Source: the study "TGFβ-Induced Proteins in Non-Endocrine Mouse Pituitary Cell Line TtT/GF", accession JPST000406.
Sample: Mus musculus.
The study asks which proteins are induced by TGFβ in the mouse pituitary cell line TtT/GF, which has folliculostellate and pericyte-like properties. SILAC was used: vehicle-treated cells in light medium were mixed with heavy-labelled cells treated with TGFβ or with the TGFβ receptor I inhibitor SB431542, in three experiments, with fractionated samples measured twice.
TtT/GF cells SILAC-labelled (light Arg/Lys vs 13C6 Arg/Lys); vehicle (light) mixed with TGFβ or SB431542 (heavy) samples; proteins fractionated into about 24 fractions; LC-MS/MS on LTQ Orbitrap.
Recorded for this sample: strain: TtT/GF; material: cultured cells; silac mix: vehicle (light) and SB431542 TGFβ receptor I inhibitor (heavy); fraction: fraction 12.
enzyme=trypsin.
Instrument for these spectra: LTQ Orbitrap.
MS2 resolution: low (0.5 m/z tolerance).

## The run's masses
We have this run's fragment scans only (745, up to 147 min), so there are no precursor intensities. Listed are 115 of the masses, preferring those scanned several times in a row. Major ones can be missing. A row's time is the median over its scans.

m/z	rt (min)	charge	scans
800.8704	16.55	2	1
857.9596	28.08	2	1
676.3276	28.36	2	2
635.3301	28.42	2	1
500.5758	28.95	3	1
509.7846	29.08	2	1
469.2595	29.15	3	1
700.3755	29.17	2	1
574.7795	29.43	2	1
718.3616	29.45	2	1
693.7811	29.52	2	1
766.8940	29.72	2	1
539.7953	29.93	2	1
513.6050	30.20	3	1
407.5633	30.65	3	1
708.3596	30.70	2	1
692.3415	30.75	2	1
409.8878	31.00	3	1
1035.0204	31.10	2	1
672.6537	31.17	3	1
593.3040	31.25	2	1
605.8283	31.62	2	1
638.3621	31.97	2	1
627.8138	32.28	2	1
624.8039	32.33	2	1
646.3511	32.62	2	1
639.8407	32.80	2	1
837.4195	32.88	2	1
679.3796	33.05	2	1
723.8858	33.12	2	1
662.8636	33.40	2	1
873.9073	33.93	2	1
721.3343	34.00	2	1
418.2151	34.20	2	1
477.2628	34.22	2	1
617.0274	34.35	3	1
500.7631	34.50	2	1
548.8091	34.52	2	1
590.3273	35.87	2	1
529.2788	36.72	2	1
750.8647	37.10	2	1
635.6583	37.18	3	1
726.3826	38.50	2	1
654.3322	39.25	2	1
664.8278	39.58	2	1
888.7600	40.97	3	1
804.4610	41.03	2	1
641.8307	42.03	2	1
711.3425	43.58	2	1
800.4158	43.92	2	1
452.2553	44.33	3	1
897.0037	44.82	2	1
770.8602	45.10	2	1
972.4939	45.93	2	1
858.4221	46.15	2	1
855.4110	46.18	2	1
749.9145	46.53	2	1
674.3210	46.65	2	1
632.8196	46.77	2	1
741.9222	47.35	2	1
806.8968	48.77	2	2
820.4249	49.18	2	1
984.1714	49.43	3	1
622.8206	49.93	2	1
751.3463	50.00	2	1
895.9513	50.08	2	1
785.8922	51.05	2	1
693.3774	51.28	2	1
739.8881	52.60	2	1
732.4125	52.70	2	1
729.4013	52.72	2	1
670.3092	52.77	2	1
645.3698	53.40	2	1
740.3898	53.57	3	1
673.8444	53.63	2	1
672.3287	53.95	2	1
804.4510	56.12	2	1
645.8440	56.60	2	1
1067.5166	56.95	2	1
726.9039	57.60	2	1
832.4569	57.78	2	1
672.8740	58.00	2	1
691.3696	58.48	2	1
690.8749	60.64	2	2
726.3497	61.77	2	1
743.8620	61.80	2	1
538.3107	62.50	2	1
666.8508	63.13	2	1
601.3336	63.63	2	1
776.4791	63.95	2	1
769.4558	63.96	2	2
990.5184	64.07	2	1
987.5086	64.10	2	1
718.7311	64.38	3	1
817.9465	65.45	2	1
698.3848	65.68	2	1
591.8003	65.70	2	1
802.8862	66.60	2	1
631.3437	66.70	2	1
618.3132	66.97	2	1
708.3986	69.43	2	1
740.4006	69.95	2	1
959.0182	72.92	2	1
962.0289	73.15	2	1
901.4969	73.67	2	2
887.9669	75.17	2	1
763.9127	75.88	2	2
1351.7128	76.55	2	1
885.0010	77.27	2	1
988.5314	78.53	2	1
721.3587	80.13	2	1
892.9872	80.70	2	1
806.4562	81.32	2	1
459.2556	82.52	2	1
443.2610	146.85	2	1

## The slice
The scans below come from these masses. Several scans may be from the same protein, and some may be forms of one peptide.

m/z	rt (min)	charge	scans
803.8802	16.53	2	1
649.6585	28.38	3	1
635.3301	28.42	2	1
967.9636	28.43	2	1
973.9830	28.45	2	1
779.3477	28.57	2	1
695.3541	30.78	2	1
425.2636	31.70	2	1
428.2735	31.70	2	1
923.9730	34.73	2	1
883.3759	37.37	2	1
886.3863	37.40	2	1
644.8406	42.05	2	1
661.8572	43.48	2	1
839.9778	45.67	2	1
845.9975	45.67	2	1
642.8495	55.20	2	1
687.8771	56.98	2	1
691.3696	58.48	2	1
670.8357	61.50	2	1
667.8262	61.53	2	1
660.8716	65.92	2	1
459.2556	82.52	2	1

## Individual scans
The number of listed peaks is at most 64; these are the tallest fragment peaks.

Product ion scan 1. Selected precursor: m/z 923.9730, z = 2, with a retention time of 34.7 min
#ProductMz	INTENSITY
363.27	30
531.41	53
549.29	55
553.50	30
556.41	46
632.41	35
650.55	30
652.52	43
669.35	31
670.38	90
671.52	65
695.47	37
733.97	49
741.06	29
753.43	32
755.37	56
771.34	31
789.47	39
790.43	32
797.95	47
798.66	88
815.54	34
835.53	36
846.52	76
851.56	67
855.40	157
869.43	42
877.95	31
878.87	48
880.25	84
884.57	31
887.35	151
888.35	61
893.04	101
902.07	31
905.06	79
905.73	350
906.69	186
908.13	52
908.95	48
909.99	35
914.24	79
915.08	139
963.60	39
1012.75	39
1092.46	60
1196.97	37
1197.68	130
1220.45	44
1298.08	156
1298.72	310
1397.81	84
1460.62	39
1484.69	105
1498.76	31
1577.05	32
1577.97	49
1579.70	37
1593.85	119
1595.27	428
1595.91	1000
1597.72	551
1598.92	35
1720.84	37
Peak labels:
363.27: y3
531.41: b5-H2O
549.29: b5
632.41: b6-H2O
755.37: y6
798.66: y14 2+
835.53: b8
855.40: y15 2+
884.57: y7
915.08: precursor-H2O 2+
963.60: b9
1092.46: b10
1197.68: y10
1298.72: y11
1397.81: y12
1484.69: b13
1498.76: y13
1577.97: y14-H2O
1579.70: b14-H2O
1595.91: y14
1597.72: b14
Proposed sequence: HNPTVTGQQEQTYLPK(+6) (0.99)
Protein: La-related protein 4 (Larp4, Q8BWW4)

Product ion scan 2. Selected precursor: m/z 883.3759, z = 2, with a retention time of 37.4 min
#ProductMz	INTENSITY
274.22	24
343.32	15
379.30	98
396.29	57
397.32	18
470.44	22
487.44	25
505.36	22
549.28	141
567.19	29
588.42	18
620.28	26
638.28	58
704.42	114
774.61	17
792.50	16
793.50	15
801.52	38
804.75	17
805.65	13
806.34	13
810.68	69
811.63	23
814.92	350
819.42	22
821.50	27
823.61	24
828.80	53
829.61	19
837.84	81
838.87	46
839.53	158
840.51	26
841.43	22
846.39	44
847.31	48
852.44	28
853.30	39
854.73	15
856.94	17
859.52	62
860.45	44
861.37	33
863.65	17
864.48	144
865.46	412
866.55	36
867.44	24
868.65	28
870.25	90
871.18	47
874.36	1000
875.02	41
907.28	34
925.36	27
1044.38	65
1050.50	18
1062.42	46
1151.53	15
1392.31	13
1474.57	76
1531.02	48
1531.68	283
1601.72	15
Peak labels:
274.22: b3-H2O
470.44: y4-NH3
487.44: y4
704.42: y6
801.52: y7-H2O
814.92: y14 2+
819.42: y7
874.36: precursor-H2O 2+
1044.38: b9-H2O
1062.42: b9
1474.57: y12
1531.68: y13
Proposed sequence: HPGC(cam)YTC(cam)ADC(cam)GLNLK (0.99)
Protein: PDZ and LIM domain protein 2 (Pdlim2, Q8R1G6)

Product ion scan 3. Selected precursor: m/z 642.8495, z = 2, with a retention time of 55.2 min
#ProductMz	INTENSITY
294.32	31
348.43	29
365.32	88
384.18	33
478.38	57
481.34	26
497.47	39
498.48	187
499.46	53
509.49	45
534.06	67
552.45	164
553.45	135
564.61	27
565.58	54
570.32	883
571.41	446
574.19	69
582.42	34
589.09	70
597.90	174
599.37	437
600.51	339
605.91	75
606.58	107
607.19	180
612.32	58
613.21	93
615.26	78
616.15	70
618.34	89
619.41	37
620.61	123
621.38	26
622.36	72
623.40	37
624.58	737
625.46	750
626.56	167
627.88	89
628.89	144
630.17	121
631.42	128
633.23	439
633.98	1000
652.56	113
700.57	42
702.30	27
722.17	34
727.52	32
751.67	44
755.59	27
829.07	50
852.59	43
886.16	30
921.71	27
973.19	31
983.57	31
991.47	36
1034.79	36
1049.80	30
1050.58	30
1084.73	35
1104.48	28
Peak labels:
294.32: y2
365.32: y3
478.38: y4
565.58: y5
615.26: b6-H2O
633.23: b6
633.98: precursor-H2O 2+
652.56: y6
702.30: b7-H2O
751.67: y7
852.59: y8
983.57: y9
991.47: b10
1084.73: y10
1104.48: b11
Proposed sequence: AETMTVSSLAIR(+6) (0.99)
Protein: Band 4.1-like protein 1 (Epb41l1, Q9Z2H5)

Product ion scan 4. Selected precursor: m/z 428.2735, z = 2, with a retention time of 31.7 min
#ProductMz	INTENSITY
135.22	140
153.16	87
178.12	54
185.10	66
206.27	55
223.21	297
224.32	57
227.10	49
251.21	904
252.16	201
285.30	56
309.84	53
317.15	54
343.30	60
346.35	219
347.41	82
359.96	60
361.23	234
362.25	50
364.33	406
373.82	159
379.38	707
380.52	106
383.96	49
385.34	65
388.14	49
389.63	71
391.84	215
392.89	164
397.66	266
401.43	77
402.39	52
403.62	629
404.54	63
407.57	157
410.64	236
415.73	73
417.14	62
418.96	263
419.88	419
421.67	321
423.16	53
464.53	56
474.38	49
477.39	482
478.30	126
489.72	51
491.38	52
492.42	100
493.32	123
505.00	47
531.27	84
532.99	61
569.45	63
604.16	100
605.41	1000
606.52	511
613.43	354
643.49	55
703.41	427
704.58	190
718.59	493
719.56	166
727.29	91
Peak labels:
135.22: y1-H2O
153.16: y1
223.21: a2
251.21: b2
346.35: b3-H2O
361.23: y3-H2O
364.33: b3
379.38: y3
380.52: y3 iso1
474.38: y4-H2O
477.39: b4
478.30: b4 iso1
492.42: y4
605.41: y5
606.52: y5 iso1
703.41: b6
704.58: b6 iso1
718.59: y6
719.56: y6 iso1
Proposed sequence: HLILPEK(+6) (0.99)
Protein: U5 small nuclear ribonucleoprotein 200 kDa helicase (Snrnp200, Q6P4T2)

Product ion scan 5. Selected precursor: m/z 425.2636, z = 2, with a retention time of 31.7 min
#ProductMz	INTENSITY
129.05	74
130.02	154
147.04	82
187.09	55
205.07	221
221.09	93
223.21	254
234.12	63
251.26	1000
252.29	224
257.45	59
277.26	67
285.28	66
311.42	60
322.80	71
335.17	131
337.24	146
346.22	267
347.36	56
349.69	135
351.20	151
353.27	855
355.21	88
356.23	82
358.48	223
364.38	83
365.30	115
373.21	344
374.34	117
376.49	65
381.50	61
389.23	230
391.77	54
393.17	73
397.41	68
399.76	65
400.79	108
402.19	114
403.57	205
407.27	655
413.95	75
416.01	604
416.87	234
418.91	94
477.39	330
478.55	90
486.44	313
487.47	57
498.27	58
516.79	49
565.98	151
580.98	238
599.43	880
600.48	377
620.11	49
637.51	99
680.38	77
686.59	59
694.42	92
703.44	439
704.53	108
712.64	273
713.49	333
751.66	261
Compared with scan 4, the neutral mass is about 6.02 Da lighter. Recurring here: that scan's b2, b3, b4 and b6. Moved by the same mass: that scan's y1 to 147.04, y3 to 373.21, y4 to 486.44, y5 to 599.43, y6 to 712.64.
Peak labels:
147.04: y1
223.21: a2
251.26: b2
346.22: b3-H2O
355.21: y3-H2O
364.38: b3
373.21: y3
374.34: y3 iso1
416.01: precursor-H2O 2+
477.39: b4
478.55: b4 iso1
486.44: y4
487.47: y4 iso1
599.43: y5
600.48: y5 iso1
703.44: b6
704.53: b6 iso1
712.64: y6
Proposed sequence: HLILPEK (0.95)
Protein: U5 small nuclear ribonucleoprotein 200 kDa helicase (Snrnp200, Q6P4T2)

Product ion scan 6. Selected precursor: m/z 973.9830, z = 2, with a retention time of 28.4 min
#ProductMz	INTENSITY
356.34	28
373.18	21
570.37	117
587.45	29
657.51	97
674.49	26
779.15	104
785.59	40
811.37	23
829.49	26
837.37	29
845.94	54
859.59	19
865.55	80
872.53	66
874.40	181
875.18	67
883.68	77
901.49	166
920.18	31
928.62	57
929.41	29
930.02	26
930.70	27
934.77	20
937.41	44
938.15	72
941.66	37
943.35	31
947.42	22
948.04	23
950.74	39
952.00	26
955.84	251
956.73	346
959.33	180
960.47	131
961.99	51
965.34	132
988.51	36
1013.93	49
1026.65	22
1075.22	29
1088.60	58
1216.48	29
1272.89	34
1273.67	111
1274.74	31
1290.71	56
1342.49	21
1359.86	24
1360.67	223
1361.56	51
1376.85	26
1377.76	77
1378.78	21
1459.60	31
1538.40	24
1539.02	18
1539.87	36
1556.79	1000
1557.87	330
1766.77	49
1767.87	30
Peak labels:
373.18: b4-H2O
570.37: y4 or b6-NH3
587.45: b6
657.51: b7-NH3 or y5
674.49: b7
779.15: y14 2+
785.59: y6
845.94: y15 2+
859.59: b9
865.55: y16-H2O 2+
872.53: y7
874.40: y16 2+
959.33: y8
960.47: y8 iso1
965.34: precursor-H2O 2+
988.51: b10
1088.60: y9
1216.48: y10
1273.67: y11
1274.74: y11 iso1
1290.71: b13
1359.86: b14-H2O
1360.67: y12
1361.56: y12 iso1
1377.76: b14
1378.78: b14 iso1
1539.87: y14-NH3
1556.79: y14
1557.87: y14 iso1
1766.77: b17
1767.87: b17 iso1
Proposed sequence: AQGK(+6)PVSGQESSQSPYER(+6) (0.99)
Protein: Protein transport protein Sec31A (Sec31a, Q3UPL0)

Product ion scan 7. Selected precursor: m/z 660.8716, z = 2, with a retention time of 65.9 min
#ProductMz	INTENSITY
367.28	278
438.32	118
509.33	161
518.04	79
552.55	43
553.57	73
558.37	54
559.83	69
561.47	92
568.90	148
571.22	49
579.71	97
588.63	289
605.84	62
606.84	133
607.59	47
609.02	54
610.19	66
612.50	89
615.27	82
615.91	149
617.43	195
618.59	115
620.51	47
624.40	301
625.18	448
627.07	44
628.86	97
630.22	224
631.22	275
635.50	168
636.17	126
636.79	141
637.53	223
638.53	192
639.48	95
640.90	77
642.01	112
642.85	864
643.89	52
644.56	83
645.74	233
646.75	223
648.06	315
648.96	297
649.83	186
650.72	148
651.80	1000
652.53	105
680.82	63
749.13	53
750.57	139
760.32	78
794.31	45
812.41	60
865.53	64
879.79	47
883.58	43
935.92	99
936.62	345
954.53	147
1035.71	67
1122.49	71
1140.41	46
Peak labels:
367.28: y2 or b4-H2O
438.32: y3
509.33: y4
553.57: b6-H2O
568.90: y10 2+
571.22: b6
620.51: y5-NH3
637.53: y5
651.80: precursor-H2O 2+
750.57: y6
812.41: b8
865.53: b9-H2O
883.58: b9
936.62: y8
954.53: b10
1035.71: y9
Proposed sequence: LATVGELQAAWR(+6) (0.99)
Protein: Versican core protein (Vcan, E9PYH0)

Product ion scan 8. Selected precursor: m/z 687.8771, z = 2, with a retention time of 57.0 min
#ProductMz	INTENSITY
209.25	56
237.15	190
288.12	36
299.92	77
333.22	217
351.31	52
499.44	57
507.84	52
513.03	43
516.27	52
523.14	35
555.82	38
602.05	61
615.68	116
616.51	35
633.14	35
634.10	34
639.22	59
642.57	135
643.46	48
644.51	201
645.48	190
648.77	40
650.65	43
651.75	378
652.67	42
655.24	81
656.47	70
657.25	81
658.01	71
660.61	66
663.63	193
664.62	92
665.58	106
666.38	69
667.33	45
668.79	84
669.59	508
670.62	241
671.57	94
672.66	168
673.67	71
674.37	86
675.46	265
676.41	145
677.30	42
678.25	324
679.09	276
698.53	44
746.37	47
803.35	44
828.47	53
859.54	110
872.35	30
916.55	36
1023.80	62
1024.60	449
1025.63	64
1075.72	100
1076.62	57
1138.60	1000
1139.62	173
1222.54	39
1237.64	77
Peak labels:
209.25: a2
237.15: b2
333.22: b3-H2O
351.31: b3
513.03: y9 2+
516.27: y4
675.46: b6
676.41: b6 iso1
746.37: b7
828.47: y7
859.54: b8
1024.60: y9
1025.63: y9 iso1
1075.72: b10
1076.62: b10 iso1
1138.60: y10
1139.62: y10 iso1
1222.54: b11
1237.64: y11
Proposed sequence: HVNPVQALSEFK(+6) (0.99)
Protein: Catenin alpha-1 (Ctnna1, P26231)

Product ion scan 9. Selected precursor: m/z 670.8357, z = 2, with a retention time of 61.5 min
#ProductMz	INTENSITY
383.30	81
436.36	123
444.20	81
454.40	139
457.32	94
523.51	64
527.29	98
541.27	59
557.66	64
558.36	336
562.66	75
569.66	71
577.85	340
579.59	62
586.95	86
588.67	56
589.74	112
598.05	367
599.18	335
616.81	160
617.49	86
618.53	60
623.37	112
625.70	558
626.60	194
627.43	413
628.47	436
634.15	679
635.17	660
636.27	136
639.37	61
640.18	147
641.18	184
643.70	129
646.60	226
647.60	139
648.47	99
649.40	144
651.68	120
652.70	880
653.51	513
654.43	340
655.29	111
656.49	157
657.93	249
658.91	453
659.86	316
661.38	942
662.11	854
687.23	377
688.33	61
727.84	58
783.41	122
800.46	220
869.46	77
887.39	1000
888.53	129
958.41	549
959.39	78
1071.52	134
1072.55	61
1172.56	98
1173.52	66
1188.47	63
Peak labels:
383.30: b4
436.36: b5-H2O
444.20: y3
454.40: b5
558.36: y4
586.95: y10 2+
662.11: precursor-H2O 2+
687.23: y5
688.33: y5 iso1
783.41: b8
800.46: y6
887.39: y7
888.53: y7 iso1
958.41: y8
959.39: y8 iso1
1071.52: y9
1072.55: y9 iso1
1172.56: y10
1173.52: y10 iso1
1188.47: b11
Proposed sequence: APTLASLENC(cam)MK(+6) (0.99)
Protein: Translocation protein SEC63 homolog (Sec63, Q8VHE0)

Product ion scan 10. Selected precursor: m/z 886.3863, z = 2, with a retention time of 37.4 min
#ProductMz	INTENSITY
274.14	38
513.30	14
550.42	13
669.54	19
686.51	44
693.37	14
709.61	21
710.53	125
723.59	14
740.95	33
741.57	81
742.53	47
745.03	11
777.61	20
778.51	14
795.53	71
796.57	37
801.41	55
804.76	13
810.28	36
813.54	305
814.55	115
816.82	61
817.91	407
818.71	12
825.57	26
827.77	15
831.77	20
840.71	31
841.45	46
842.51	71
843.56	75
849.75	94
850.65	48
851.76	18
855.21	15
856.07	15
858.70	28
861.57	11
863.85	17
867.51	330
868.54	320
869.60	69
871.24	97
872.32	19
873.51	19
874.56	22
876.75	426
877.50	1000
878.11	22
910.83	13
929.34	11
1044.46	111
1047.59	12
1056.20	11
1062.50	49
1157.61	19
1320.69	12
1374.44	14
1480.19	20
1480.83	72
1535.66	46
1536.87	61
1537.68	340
Against scan 2, the neutral mass is about 6.02 Da heavier. The peaks in common include scan 2's b9. Moved by the same mass, divided by the ion's charge: that scan's y6 to 710.53, y7 to 825.57, y12 to 1480.83, y13 to 1537.68, y14 2+ to 817.91.
Peak labels:
274.14: b3-H2O
710.53: y6
740.95: y12 2+
817.91: y14 2+
825.57: y7
877.50: precursor-H2O 2+
1044.46: b9-H2O
1062.50: b9
1480.83: y12
1537.68: y13
Proposed sequence: HPGC(cam)YTC(cam)ADC(cam)GLNLK(+6) (0.99)
Protein: PDZ and LIM domain protein 2 (Pdlim2, Q8R1G6)

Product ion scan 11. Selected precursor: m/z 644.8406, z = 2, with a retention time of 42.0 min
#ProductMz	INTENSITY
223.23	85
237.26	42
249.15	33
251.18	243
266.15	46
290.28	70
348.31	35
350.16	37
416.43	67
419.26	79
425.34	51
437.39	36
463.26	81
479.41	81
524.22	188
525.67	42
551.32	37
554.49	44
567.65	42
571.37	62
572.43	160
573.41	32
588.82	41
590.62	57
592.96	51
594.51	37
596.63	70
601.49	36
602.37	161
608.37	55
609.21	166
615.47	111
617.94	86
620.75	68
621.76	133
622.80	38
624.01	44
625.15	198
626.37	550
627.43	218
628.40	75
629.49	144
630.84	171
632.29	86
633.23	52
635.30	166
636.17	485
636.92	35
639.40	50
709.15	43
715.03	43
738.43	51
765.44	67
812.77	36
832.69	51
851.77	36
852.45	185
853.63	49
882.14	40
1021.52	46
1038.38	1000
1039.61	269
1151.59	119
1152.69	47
Peak labels:
223.23: a2 or y2-NH3
251.18: b2
419.26: b3-H2O
425.34: y4
437.39: b3
524.22: y5
551.32: b4
632.29: b5-H2O
636.17: precursor-H2O 2+
639.40: y6
738.43: y7
765.44: b6
852.45: y8
853.63: y8 iso1
1038.38: y9
1151.59: y10
1152.69: y10 iso1
Proposed sequence: HLWNVDVQGSK(+6) (0.99)
Protein: Argininosuccinate lyase (Asl, Q91YI0)

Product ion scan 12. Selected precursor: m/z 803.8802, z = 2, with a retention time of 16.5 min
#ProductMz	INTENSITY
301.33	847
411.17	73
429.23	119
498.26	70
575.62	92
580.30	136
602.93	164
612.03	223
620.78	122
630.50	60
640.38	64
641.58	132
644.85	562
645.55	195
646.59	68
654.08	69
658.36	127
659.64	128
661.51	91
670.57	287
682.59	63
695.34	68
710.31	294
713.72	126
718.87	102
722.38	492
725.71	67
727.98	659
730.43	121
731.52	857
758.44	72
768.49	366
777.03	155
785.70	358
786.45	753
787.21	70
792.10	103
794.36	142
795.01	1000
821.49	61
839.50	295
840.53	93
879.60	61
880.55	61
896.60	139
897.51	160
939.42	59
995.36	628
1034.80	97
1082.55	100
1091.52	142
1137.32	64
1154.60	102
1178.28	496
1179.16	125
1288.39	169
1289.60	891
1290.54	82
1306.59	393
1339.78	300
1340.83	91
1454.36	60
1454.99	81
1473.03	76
Peak labels:
301.33: b2
411.17: b3-H2O
429.23: b3
498.26: b4-H2O
620.78: b12 2+
654.08: y13 2+
670.57: b13 2+
710.31: b6
722.38: y14 2+
727.98: b14 2+
768.49: y8
795.01: precursor-H2O 2+
821.49: b7-H2O
839.50: b7
840.53: b7 iso1
879.60: y9-H2O
880.55: y9-NH3
896.60: b8
897.51: y9
995.36: b9
1082.55: b10
1091.52: y11
1178.28: y12
1179.16: y12 iso1
1306.59: y13
1339.78: b13
1340.83: b13 iso1
Proposed sequence: YHQSGHEGVSSAVDK(+6) (0.99)
Protein: CD151 antigen (Cd151, O35566)

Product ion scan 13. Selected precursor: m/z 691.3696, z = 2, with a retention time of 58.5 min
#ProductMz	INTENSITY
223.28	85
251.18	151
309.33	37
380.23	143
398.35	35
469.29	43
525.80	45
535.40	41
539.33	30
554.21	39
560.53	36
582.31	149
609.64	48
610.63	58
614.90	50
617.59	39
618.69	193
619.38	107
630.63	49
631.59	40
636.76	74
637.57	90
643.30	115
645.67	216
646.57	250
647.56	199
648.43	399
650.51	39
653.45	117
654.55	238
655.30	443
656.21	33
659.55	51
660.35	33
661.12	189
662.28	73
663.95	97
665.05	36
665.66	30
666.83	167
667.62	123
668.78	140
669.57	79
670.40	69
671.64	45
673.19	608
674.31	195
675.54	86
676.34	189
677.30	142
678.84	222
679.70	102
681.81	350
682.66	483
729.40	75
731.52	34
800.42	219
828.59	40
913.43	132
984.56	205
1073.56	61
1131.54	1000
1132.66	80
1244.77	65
Peak labels:
223.28: a2
251.18: b2
309.33: y2
380.23: b3-H2O
398.35: b3
469.29: b4
539.33: y4
582.31: b5
653.45: y5
682.66: precursor-H2O 2+
729.40: b6
800.42: y6
913.43: y7
984.56: y8
1073.56: b9
1131.54: y9
1132.66: y9 iso1
1244.77: y10
Proposed sequence: HIFALFNTEQR(+6) (0.99)
Protein: Dynamin-1 (Dnm1, P39053)

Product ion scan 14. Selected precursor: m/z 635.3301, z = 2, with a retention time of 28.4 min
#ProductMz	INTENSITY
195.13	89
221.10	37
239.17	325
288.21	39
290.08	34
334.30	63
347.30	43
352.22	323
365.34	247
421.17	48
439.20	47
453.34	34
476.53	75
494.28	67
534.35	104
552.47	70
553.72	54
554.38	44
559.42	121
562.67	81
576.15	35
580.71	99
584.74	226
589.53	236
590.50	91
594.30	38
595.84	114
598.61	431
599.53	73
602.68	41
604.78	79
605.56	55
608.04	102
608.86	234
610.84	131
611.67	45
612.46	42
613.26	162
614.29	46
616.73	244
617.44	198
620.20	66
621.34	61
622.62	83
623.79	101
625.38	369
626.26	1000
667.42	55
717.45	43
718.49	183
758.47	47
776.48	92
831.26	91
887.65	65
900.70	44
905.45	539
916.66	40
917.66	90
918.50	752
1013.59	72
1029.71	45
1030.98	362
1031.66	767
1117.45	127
Peak labels:
221.10: b2-H2O
239.17: b2
334.30: b3-H2O
347.30: y3-H2O
352.22: b3
365.34: y3
421.17: b4-H2O
439.20: b4
494.28: y4
534.35: b5-H2O
552.47: b5
559.42: b10 2+
584.74: y10 2+
613.26: y5-H2O
626.26: precursor-H2O 2+
718.49: y6
758.47: b7-H2O
776.48: b7
831.26: y7
887.65: b8-H2O
905.45: b8
918.50: y8
1013.59: y9-H2O
1031.66: y9
1117.45: b10
Proposed sequence: THLSLSHEPDK(+6) (0.99)
Protein: Monofunctional C1-tetrahydrofolate synthase, mitochondrial (Mthfd1l, Q3V3R1)

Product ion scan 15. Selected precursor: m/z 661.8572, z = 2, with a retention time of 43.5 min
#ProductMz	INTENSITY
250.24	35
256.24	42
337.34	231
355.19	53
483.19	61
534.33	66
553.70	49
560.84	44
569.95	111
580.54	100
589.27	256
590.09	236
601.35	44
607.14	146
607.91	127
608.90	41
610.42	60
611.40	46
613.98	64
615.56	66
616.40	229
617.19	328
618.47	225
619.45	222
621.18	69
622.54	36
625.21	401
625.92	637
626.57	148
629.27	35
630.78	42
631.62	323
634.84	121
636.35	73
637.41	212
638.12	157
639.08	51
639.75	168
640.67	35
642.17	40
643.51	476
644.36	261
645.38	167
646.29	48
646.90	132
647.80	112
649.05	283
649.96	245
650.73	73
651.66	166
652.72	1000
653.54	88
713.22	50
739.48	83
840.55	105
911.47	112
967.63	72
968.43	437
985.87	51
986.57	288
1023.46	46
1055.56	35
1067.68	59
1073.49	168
Peak labels:
250.24: y2
256.24: b3
337.34: y3 or b4-H2O
355.19: b4
483.19: b6
534.33: y10 2+
569.95: y11 2+
610.42: y5
626.57: y12 2+
652.72: precursor-H2O 2+
713.22: b8
739.48: y6
840.55: y7
911.47: y8
968.43: y9
986.57: b10
1055.56: b11-H2O
1067.68: y10
1073.49: b11
Proposed sequence: ALAVGATEC(cam)ISPK(+6) (0.99)
Protein: All-trans-retinol dehydrogenase [NAD(+)] ADH7 (Adh7, Q64437)

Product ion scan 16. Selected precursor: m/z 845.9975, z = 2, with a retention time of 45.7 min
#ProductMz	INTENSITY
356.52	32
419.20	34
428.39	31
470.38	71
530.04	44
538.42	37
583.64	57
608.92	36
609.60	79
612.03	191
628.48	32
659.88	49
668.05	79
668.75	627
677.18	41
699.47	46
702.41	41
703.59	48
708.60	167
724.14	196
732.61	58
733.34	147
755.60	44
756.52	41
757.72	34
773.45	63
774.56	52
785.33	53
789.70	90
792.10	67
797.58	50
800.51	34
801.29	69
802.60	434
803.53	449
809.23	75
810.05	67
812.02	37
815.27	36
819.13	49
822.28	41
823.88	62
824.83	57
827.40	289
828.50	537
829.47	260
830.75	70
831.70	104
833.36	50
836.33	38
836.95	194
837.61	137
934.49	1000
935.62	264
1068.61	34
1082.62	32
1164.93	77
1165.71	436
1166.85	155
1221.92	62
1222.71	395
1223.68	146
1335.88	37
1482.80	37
Peak labels:
538.42: y4
583.64: y10 2+
609.60: y5
612.03: y11 2+
668.75: y12 2+
708.60: y6
724.14: y13-H2O 2+
733.34: y13 2+
789.70: y14 2+
836.95: precursor-H2O 2+
934.49: y8
935.62: y8 iso1
1068.61: y9
1082.62: b10
1165.71: y10
1166.85: y10 iso1
1222.71: y11
1223.68: y11 iso1
1335.88: y12
Proposed sequence: LLELGPK(+6)PEVAQQTR(+6) (0.99)
Protein: Coatomer subunit alpha (Copa, Q8CIE6)

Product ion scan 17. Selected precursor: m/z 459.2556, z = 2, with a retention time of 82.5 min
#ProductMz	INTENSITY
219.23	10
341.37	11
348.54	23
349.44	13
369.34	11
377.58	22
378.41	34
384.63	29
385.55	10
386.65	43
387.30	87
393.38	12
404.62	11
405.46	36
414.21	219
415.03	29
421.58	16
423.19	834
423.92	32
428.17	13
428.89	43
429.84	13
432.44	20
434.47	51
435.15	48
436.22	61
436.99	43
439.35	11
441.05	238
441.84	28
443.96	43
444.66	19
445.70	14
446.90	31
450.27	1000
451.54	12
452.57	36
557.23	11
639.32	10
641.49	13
Peak labels: none
Proposed sequence: MSSR(+6)TAPR(+6) (0.85)
Protein: 5-hydroxyisourate hydrolase (Urah, A0A0A0MQC3)

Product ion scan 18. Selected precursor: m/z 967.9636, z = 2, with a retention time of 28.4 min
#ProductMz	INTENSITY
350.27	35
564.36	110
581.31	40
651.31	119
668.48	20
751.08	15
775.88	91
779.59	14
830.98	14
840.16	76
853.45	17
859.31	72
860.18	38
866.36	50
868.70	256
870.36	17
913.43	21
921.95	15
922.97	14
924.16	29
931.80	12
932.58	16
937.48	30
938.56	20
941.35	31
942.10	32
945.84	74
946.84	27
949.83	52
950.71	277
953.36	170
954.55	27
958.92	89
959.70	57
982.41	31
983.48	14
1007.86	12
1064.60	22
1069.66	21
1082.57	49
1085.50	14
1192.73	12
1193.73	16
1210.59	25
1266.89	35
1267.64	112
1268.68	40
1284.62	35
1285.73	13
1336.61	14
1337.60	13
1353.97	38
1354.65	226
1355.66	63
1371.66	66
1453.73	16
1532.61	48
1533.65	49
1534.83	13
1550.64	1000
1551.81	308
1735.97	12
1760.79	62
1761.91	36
Peak labels:
564.36: y4 or b6-NH3
581.31: b6
651.31: y5 or b7-NH3
775.88: y14 2+
840.16: y15 2+
853.45: b9
866.36: y7
868.70: y16 2+
953.36: y8
958.92: precursor-H2O 2+
982.41: b10
983.48: b10 iso1
1064.60: y9-H2O
1069.66: b11
1082.57: y9
1210.59: y10
1267.64: y11
1268.68: y11 iso1
1284.62: b13
1285.73: b13 iso1
1354.65: y12 or b14-NH3
1371.66: b14
1532.61: y14-H2O
1550.64: y14
1551.81: y14 iso1
1760.79: b17
1761.91: b17 iso1
Proposed sequence: AQGKPVSGQESSQSPYER (0.99)
Protein: Protein transport protein Sec31A (Sec31a, Q3UPL0)

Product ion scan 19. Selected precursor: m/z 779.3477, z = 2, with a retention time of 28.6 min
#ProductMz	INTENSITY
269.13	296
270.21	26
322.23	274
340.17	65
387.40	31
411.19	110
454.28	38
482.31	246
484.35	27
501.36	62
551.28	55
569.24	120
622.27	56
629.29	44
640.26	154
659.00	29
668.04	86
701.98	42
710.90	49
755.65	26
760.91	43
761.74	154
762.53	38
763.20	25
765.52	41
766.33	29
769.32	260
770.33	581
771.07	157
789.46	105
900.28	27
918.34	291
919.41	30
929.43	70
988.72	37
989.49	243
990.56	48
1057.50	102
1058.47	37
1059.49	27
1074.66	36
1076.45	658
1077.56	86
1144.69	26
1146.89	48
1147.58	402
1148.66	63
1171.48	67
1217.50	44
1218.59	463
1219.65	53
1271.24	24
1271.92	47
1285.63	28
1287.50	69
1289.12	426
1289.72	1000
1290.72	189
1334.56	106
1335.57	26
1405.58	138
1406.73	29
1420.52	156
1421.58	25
Peak labels:
269.13: b2
322.23: b3-H2O
340.17: b3
387.40: y3
411.19: b4
454.28: a5
482.31: b5
484.35: y4-NH3
501.36: y4
551.28: b6-H2O
569.24: b6
622.27: b7-H2O
629.29: y5
640.26: b7
668.04: b12 2+
710.90: y13 2+
769.32: b8
770.33: precursor-H2O 2+
789.46: y6
918.34: y7
919.41: y7 iso1
929.43: b9
989.49: y8
990.56: y8 iso1
1057.50: b10
1076.45: y9
1077.56: y9 iso1
1147.58: y10
1148.66: y10 iso1
1171.48: b11
1218.59: y11
1219.65: y11 iso1
1289.72: y12
1290.72: y12 iso1
1334.56: b12
1335.57: b12 iso1
1405.58: b13
1406.73: b13 iso1
1420.52: y13
1421.58: y13 iso1
Proposed sequence: HMAAASAEC(cam)QNYAK(+6) (0.99)
Protein: Ribosome-binding protein 1 (Rrbp1, Q99PL5)

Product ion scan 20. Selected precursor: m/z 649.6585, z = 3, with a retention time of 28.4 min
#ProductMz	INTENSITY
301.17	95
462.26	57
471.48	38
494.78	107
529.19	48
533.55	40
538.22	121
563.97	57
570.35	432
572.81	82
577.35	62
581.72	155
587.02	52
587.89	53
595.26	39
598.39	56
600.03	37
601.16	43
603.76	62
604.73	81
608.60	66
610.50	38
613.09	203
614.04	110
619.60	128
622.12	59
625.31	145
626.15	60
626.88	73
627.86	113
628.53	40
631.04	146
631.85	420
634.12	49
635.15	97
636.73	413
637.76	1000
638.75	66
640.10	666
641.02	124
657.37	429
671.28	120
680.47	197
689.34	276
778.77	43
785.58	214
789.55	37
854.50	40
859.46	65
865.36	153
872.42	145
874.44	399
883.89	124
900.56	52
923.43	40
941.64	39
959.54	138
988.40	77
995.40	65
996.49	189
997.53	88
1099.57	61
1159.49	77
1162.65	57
Same neutral mass as scan 6, in a different charge state and at about the same time. The peaks in common include scan 6's b9, y6, y7, y8 and y16 2+.
Peak labels:
494.78: b10 2+
538.22: b11 2+
570.35: y4
572.81: b12-H2O 2+
581.72: b12 2+
637.76: y11 2+
657.37: y5
680.47: b14-H2O 2+
689.34: b14 2+
785.58: y6
854.50: y7-H2O
859.46: b9
872.42: y7
874.44: y16 2+
883.89: b17 2+
959.54: y8
1162.65: b12
Proposed sequence: AQGK(+6)PVSGQESSQSPYER(+6) (0.99)
Protein: Protein transport protein Sec31A (Sec31a, Q3UPL0)

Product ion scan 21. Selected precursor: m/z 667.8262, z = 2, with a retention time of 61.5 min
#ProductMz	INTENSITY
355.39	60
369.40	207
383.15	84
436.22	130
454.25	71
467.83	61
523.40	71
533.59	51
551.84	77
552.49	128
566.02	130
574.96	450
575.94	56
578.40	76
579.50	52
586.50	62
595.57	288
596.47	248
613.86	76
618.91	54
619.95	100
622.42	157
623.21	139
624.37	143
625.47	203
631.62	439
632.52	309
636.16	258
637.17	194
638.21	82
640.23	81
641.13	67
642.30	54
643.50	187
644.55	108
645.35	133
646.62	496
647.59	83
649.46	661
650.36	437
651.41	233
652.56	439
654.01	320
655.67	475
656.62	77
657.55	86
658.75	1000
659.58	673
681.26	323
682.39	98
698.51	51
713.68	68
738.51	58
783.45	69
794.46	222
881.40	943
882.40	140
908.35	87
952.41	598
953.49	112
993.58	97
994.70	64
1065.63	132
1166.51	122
Against scan 9, the neutral mass is about 6.02 Da lighter. Shared peaks include that scan's b4, b5 and b8. Moved by the same mass: scan 9's y5 to 681.26, y6 to 794.46, y7 to 881.40, y8 to 952.41, y9 to 1065.63.
Peak labels:
383.15: b4
436.22: b5-H2O
454.25: b5
467.83: y8-H2O 2+
523.40: b6-H2O
658.75: precursor-H2O 2+
681.26: y5
682.39: y5 iso1
783.45: b8
794.46: y6
881.40: y7
882.40: y7 iso1
952.41: y8
953.49: y8 iso1
1065.63: y9
1166.51: y10
Proposed sequence: APTLASLENC(cam)MK (0.99)
Protein: Translocation protein SEC63 homolog (Sec63, Q8VHE0)

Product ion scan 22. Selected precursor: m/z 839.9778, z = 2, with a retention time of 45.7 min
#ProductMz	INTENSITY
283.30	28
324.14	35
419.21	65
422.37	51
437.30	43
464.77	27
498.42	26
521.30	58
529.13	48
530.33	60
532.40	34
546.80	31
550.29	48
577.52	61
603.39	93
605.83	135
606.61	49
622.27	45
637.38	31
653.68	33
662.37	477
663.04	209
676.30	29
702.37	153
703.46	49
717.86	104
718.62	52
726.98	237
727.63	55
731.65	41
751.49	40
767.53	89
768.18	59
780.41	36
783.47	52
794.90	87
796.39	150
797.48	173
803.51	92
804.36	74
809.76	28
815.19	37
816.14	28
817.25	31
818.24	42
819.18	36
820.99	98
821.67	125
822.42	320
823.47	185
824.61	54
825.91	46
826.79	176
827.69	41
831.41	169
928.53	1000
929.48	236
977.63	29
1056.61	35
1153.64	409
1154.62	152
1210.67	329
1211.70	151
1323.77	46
Against scan 16, this peptide measures about 12.04 Da lighter. Moved by the same mass, divided by the ion's charge: scan 16's y9 to 1056.61, y10 to 1153.64, y10 2+ to 577.52, y11 to 1210.67, y11 2+ to 605.83.
Peak labels:
464.77: y8 2+
498.42: a5
532.40: y4
577.52: y10 2+
603.39: y5
605.83: y11 2+
662.37: y12 2+
702.37: y6
703.46: y6 iso1
717.86: y13-H2O 2+
726.98: y13 2+
751.49: b7
783.47: y14 2+
831.41: y7
928.53: y8
929.48: y8 iso1
977.63: b9
1056.61: y9
1153.64: y10
1154.62: y10 iso1
1210.67: y11
1211.70: y11 iso1
1323.77: y12
Proposed sequence: LLELGPKPEVAQQTR (0.99)
Protein: Coatomer subunit alpha (Copa, Q8CIE6)

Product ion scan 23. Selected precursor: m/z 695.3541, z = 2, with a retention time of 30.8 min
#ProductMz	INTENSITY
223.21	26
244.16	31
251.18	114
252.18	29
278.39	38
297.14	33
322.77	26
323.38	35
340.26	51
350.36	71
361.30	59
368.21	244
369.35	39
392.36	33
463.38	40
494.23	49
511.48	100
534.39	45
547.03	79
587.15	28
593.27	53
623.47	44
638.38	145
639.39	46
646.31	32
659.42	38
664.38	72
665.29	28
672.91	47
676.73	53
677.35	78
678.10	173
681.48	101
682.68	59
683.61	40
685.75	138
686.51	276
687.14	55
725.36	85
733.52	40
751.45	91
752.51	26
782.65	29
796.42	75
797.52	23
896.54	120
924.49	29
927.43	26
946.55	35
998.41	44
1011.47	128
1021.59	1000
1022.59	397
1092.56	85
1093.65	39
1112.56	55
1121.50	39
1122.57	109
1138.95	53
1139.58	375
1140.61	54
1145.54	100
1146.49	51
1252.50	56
Peak labels:
223.21: a2
251.18: b2
361.30: b3-H2O
392.36: y3
463.38: y4
494.23: b4
534.39: y5
664.38: y6-NH3
665.29: y6-NH3 iso1
681.48: y6
686.51: precursor-H2O 2+
896.54: y8
927.43: b8
998.41: b9
1011.47: y9
1112.56: b10
1121.50: y10-H2O
1122.57: y10-NH3
1139.58: y10
1140.61: y10 iso1
Proposed sequence: HLQDNTFAANPR(+6) (0.99)
Protein: Nuclear pore complex protein Nup85 (Nup85, Q8R480)

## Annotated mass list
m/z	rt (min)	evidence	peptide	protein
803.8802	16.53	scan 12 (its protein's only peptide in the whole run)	YHQSGHEGVSSAVDK(+6)	Cd151 (rests on one peptide)
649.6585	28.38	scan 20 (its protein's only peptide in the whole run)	AQGK(+6)PVSGQESSQSPYER(+6)	Sec31a (rests on one peptide)
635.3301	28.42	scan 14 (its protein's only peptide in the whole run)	THLSLSHEPDK(+6)	Mthfd1l (rests on one peptide)
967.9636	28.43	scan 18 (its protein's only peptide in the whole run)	AQGKPVSGQESSQSPYER	Sec31a (rests on one peptide)
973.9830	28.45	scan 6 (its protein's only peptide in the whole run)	AQGK(+6)PVSGQESSQSPYER(+6)	Sec31a (rests on one peptide)
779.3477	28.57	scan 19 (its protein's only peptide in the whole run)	HMAAASAEC(cam)QNYAK(+6)	Rrbp1 (rests on one peptide)
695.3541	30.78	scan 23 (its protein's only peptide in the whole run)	HLQDNTFAANPR(+6)	Nup85 (rests on one peptide)
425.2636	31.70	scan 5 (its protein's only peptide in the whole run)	HLILPEK	Snrnp200 (rests on one peptide)
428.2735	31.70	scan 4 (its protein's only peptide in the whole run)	HLILPEK(+6)	Snrnp200 (rests on one peptide)
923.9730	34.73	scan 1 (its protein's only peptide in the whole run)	HNPTVTGQQEQTYLPK(+6)	Larp4 (rests on one peptide)
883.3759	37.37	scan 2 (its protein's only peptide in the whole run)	HPGC(cam)YTC(cam)ADC(cam)GLNLK	Pdlim2 (rests on one peptide)
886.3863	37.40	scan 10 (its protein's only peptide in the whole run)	HPGC(cam)YTC(cam)ADC(cam)GLNLK(+6)	Pdlim2 (rests on one peptide)
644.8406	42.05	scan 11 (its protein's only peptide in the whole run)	HLWNVDVQGSK(+6)	Asl (rests on one peptide)
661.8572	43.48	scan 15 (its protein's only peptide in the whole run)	ALAVGATEC(cam)ISPK(+6)	Adh7 (rests on one peptide)
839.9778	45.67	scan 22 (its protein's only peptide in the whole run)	LLELGPKPEVAQQTR	Copa (rests on one peptide)
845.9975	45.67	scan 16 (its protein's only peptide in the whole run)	LLELGPK(+6)PEVAQQTR(+6)	Copa (rests on one peptide)
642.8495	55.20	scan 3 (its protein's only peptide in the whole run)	AETMTVSSLAIR(+6)	Epb41l1 (rests on one peptide)
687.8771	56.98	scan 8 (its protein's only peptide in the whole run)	HVNPVQALSEFK(+6)	Ctnna1 (rests on one peptide)
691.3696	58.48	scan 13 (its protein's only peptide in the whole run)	HIFALFNTEQR(+6)	Dnm1 (rests on one peptide)
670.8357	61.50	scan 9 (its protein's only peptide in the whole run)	APTLASLENC(cam)MK(+6)	Sec63 (rests on one peptide)
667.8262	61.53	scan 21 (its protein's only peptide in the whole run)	APTLASLENC(cam)MK	Sec63 (rests on one peptide)
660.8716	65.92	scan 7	LATVGELQAAWR(+6)	Vcan
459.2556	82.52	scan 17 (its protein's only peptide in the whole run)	MSSR(+6)TAPR(+6)	Urah (rests on one peptide)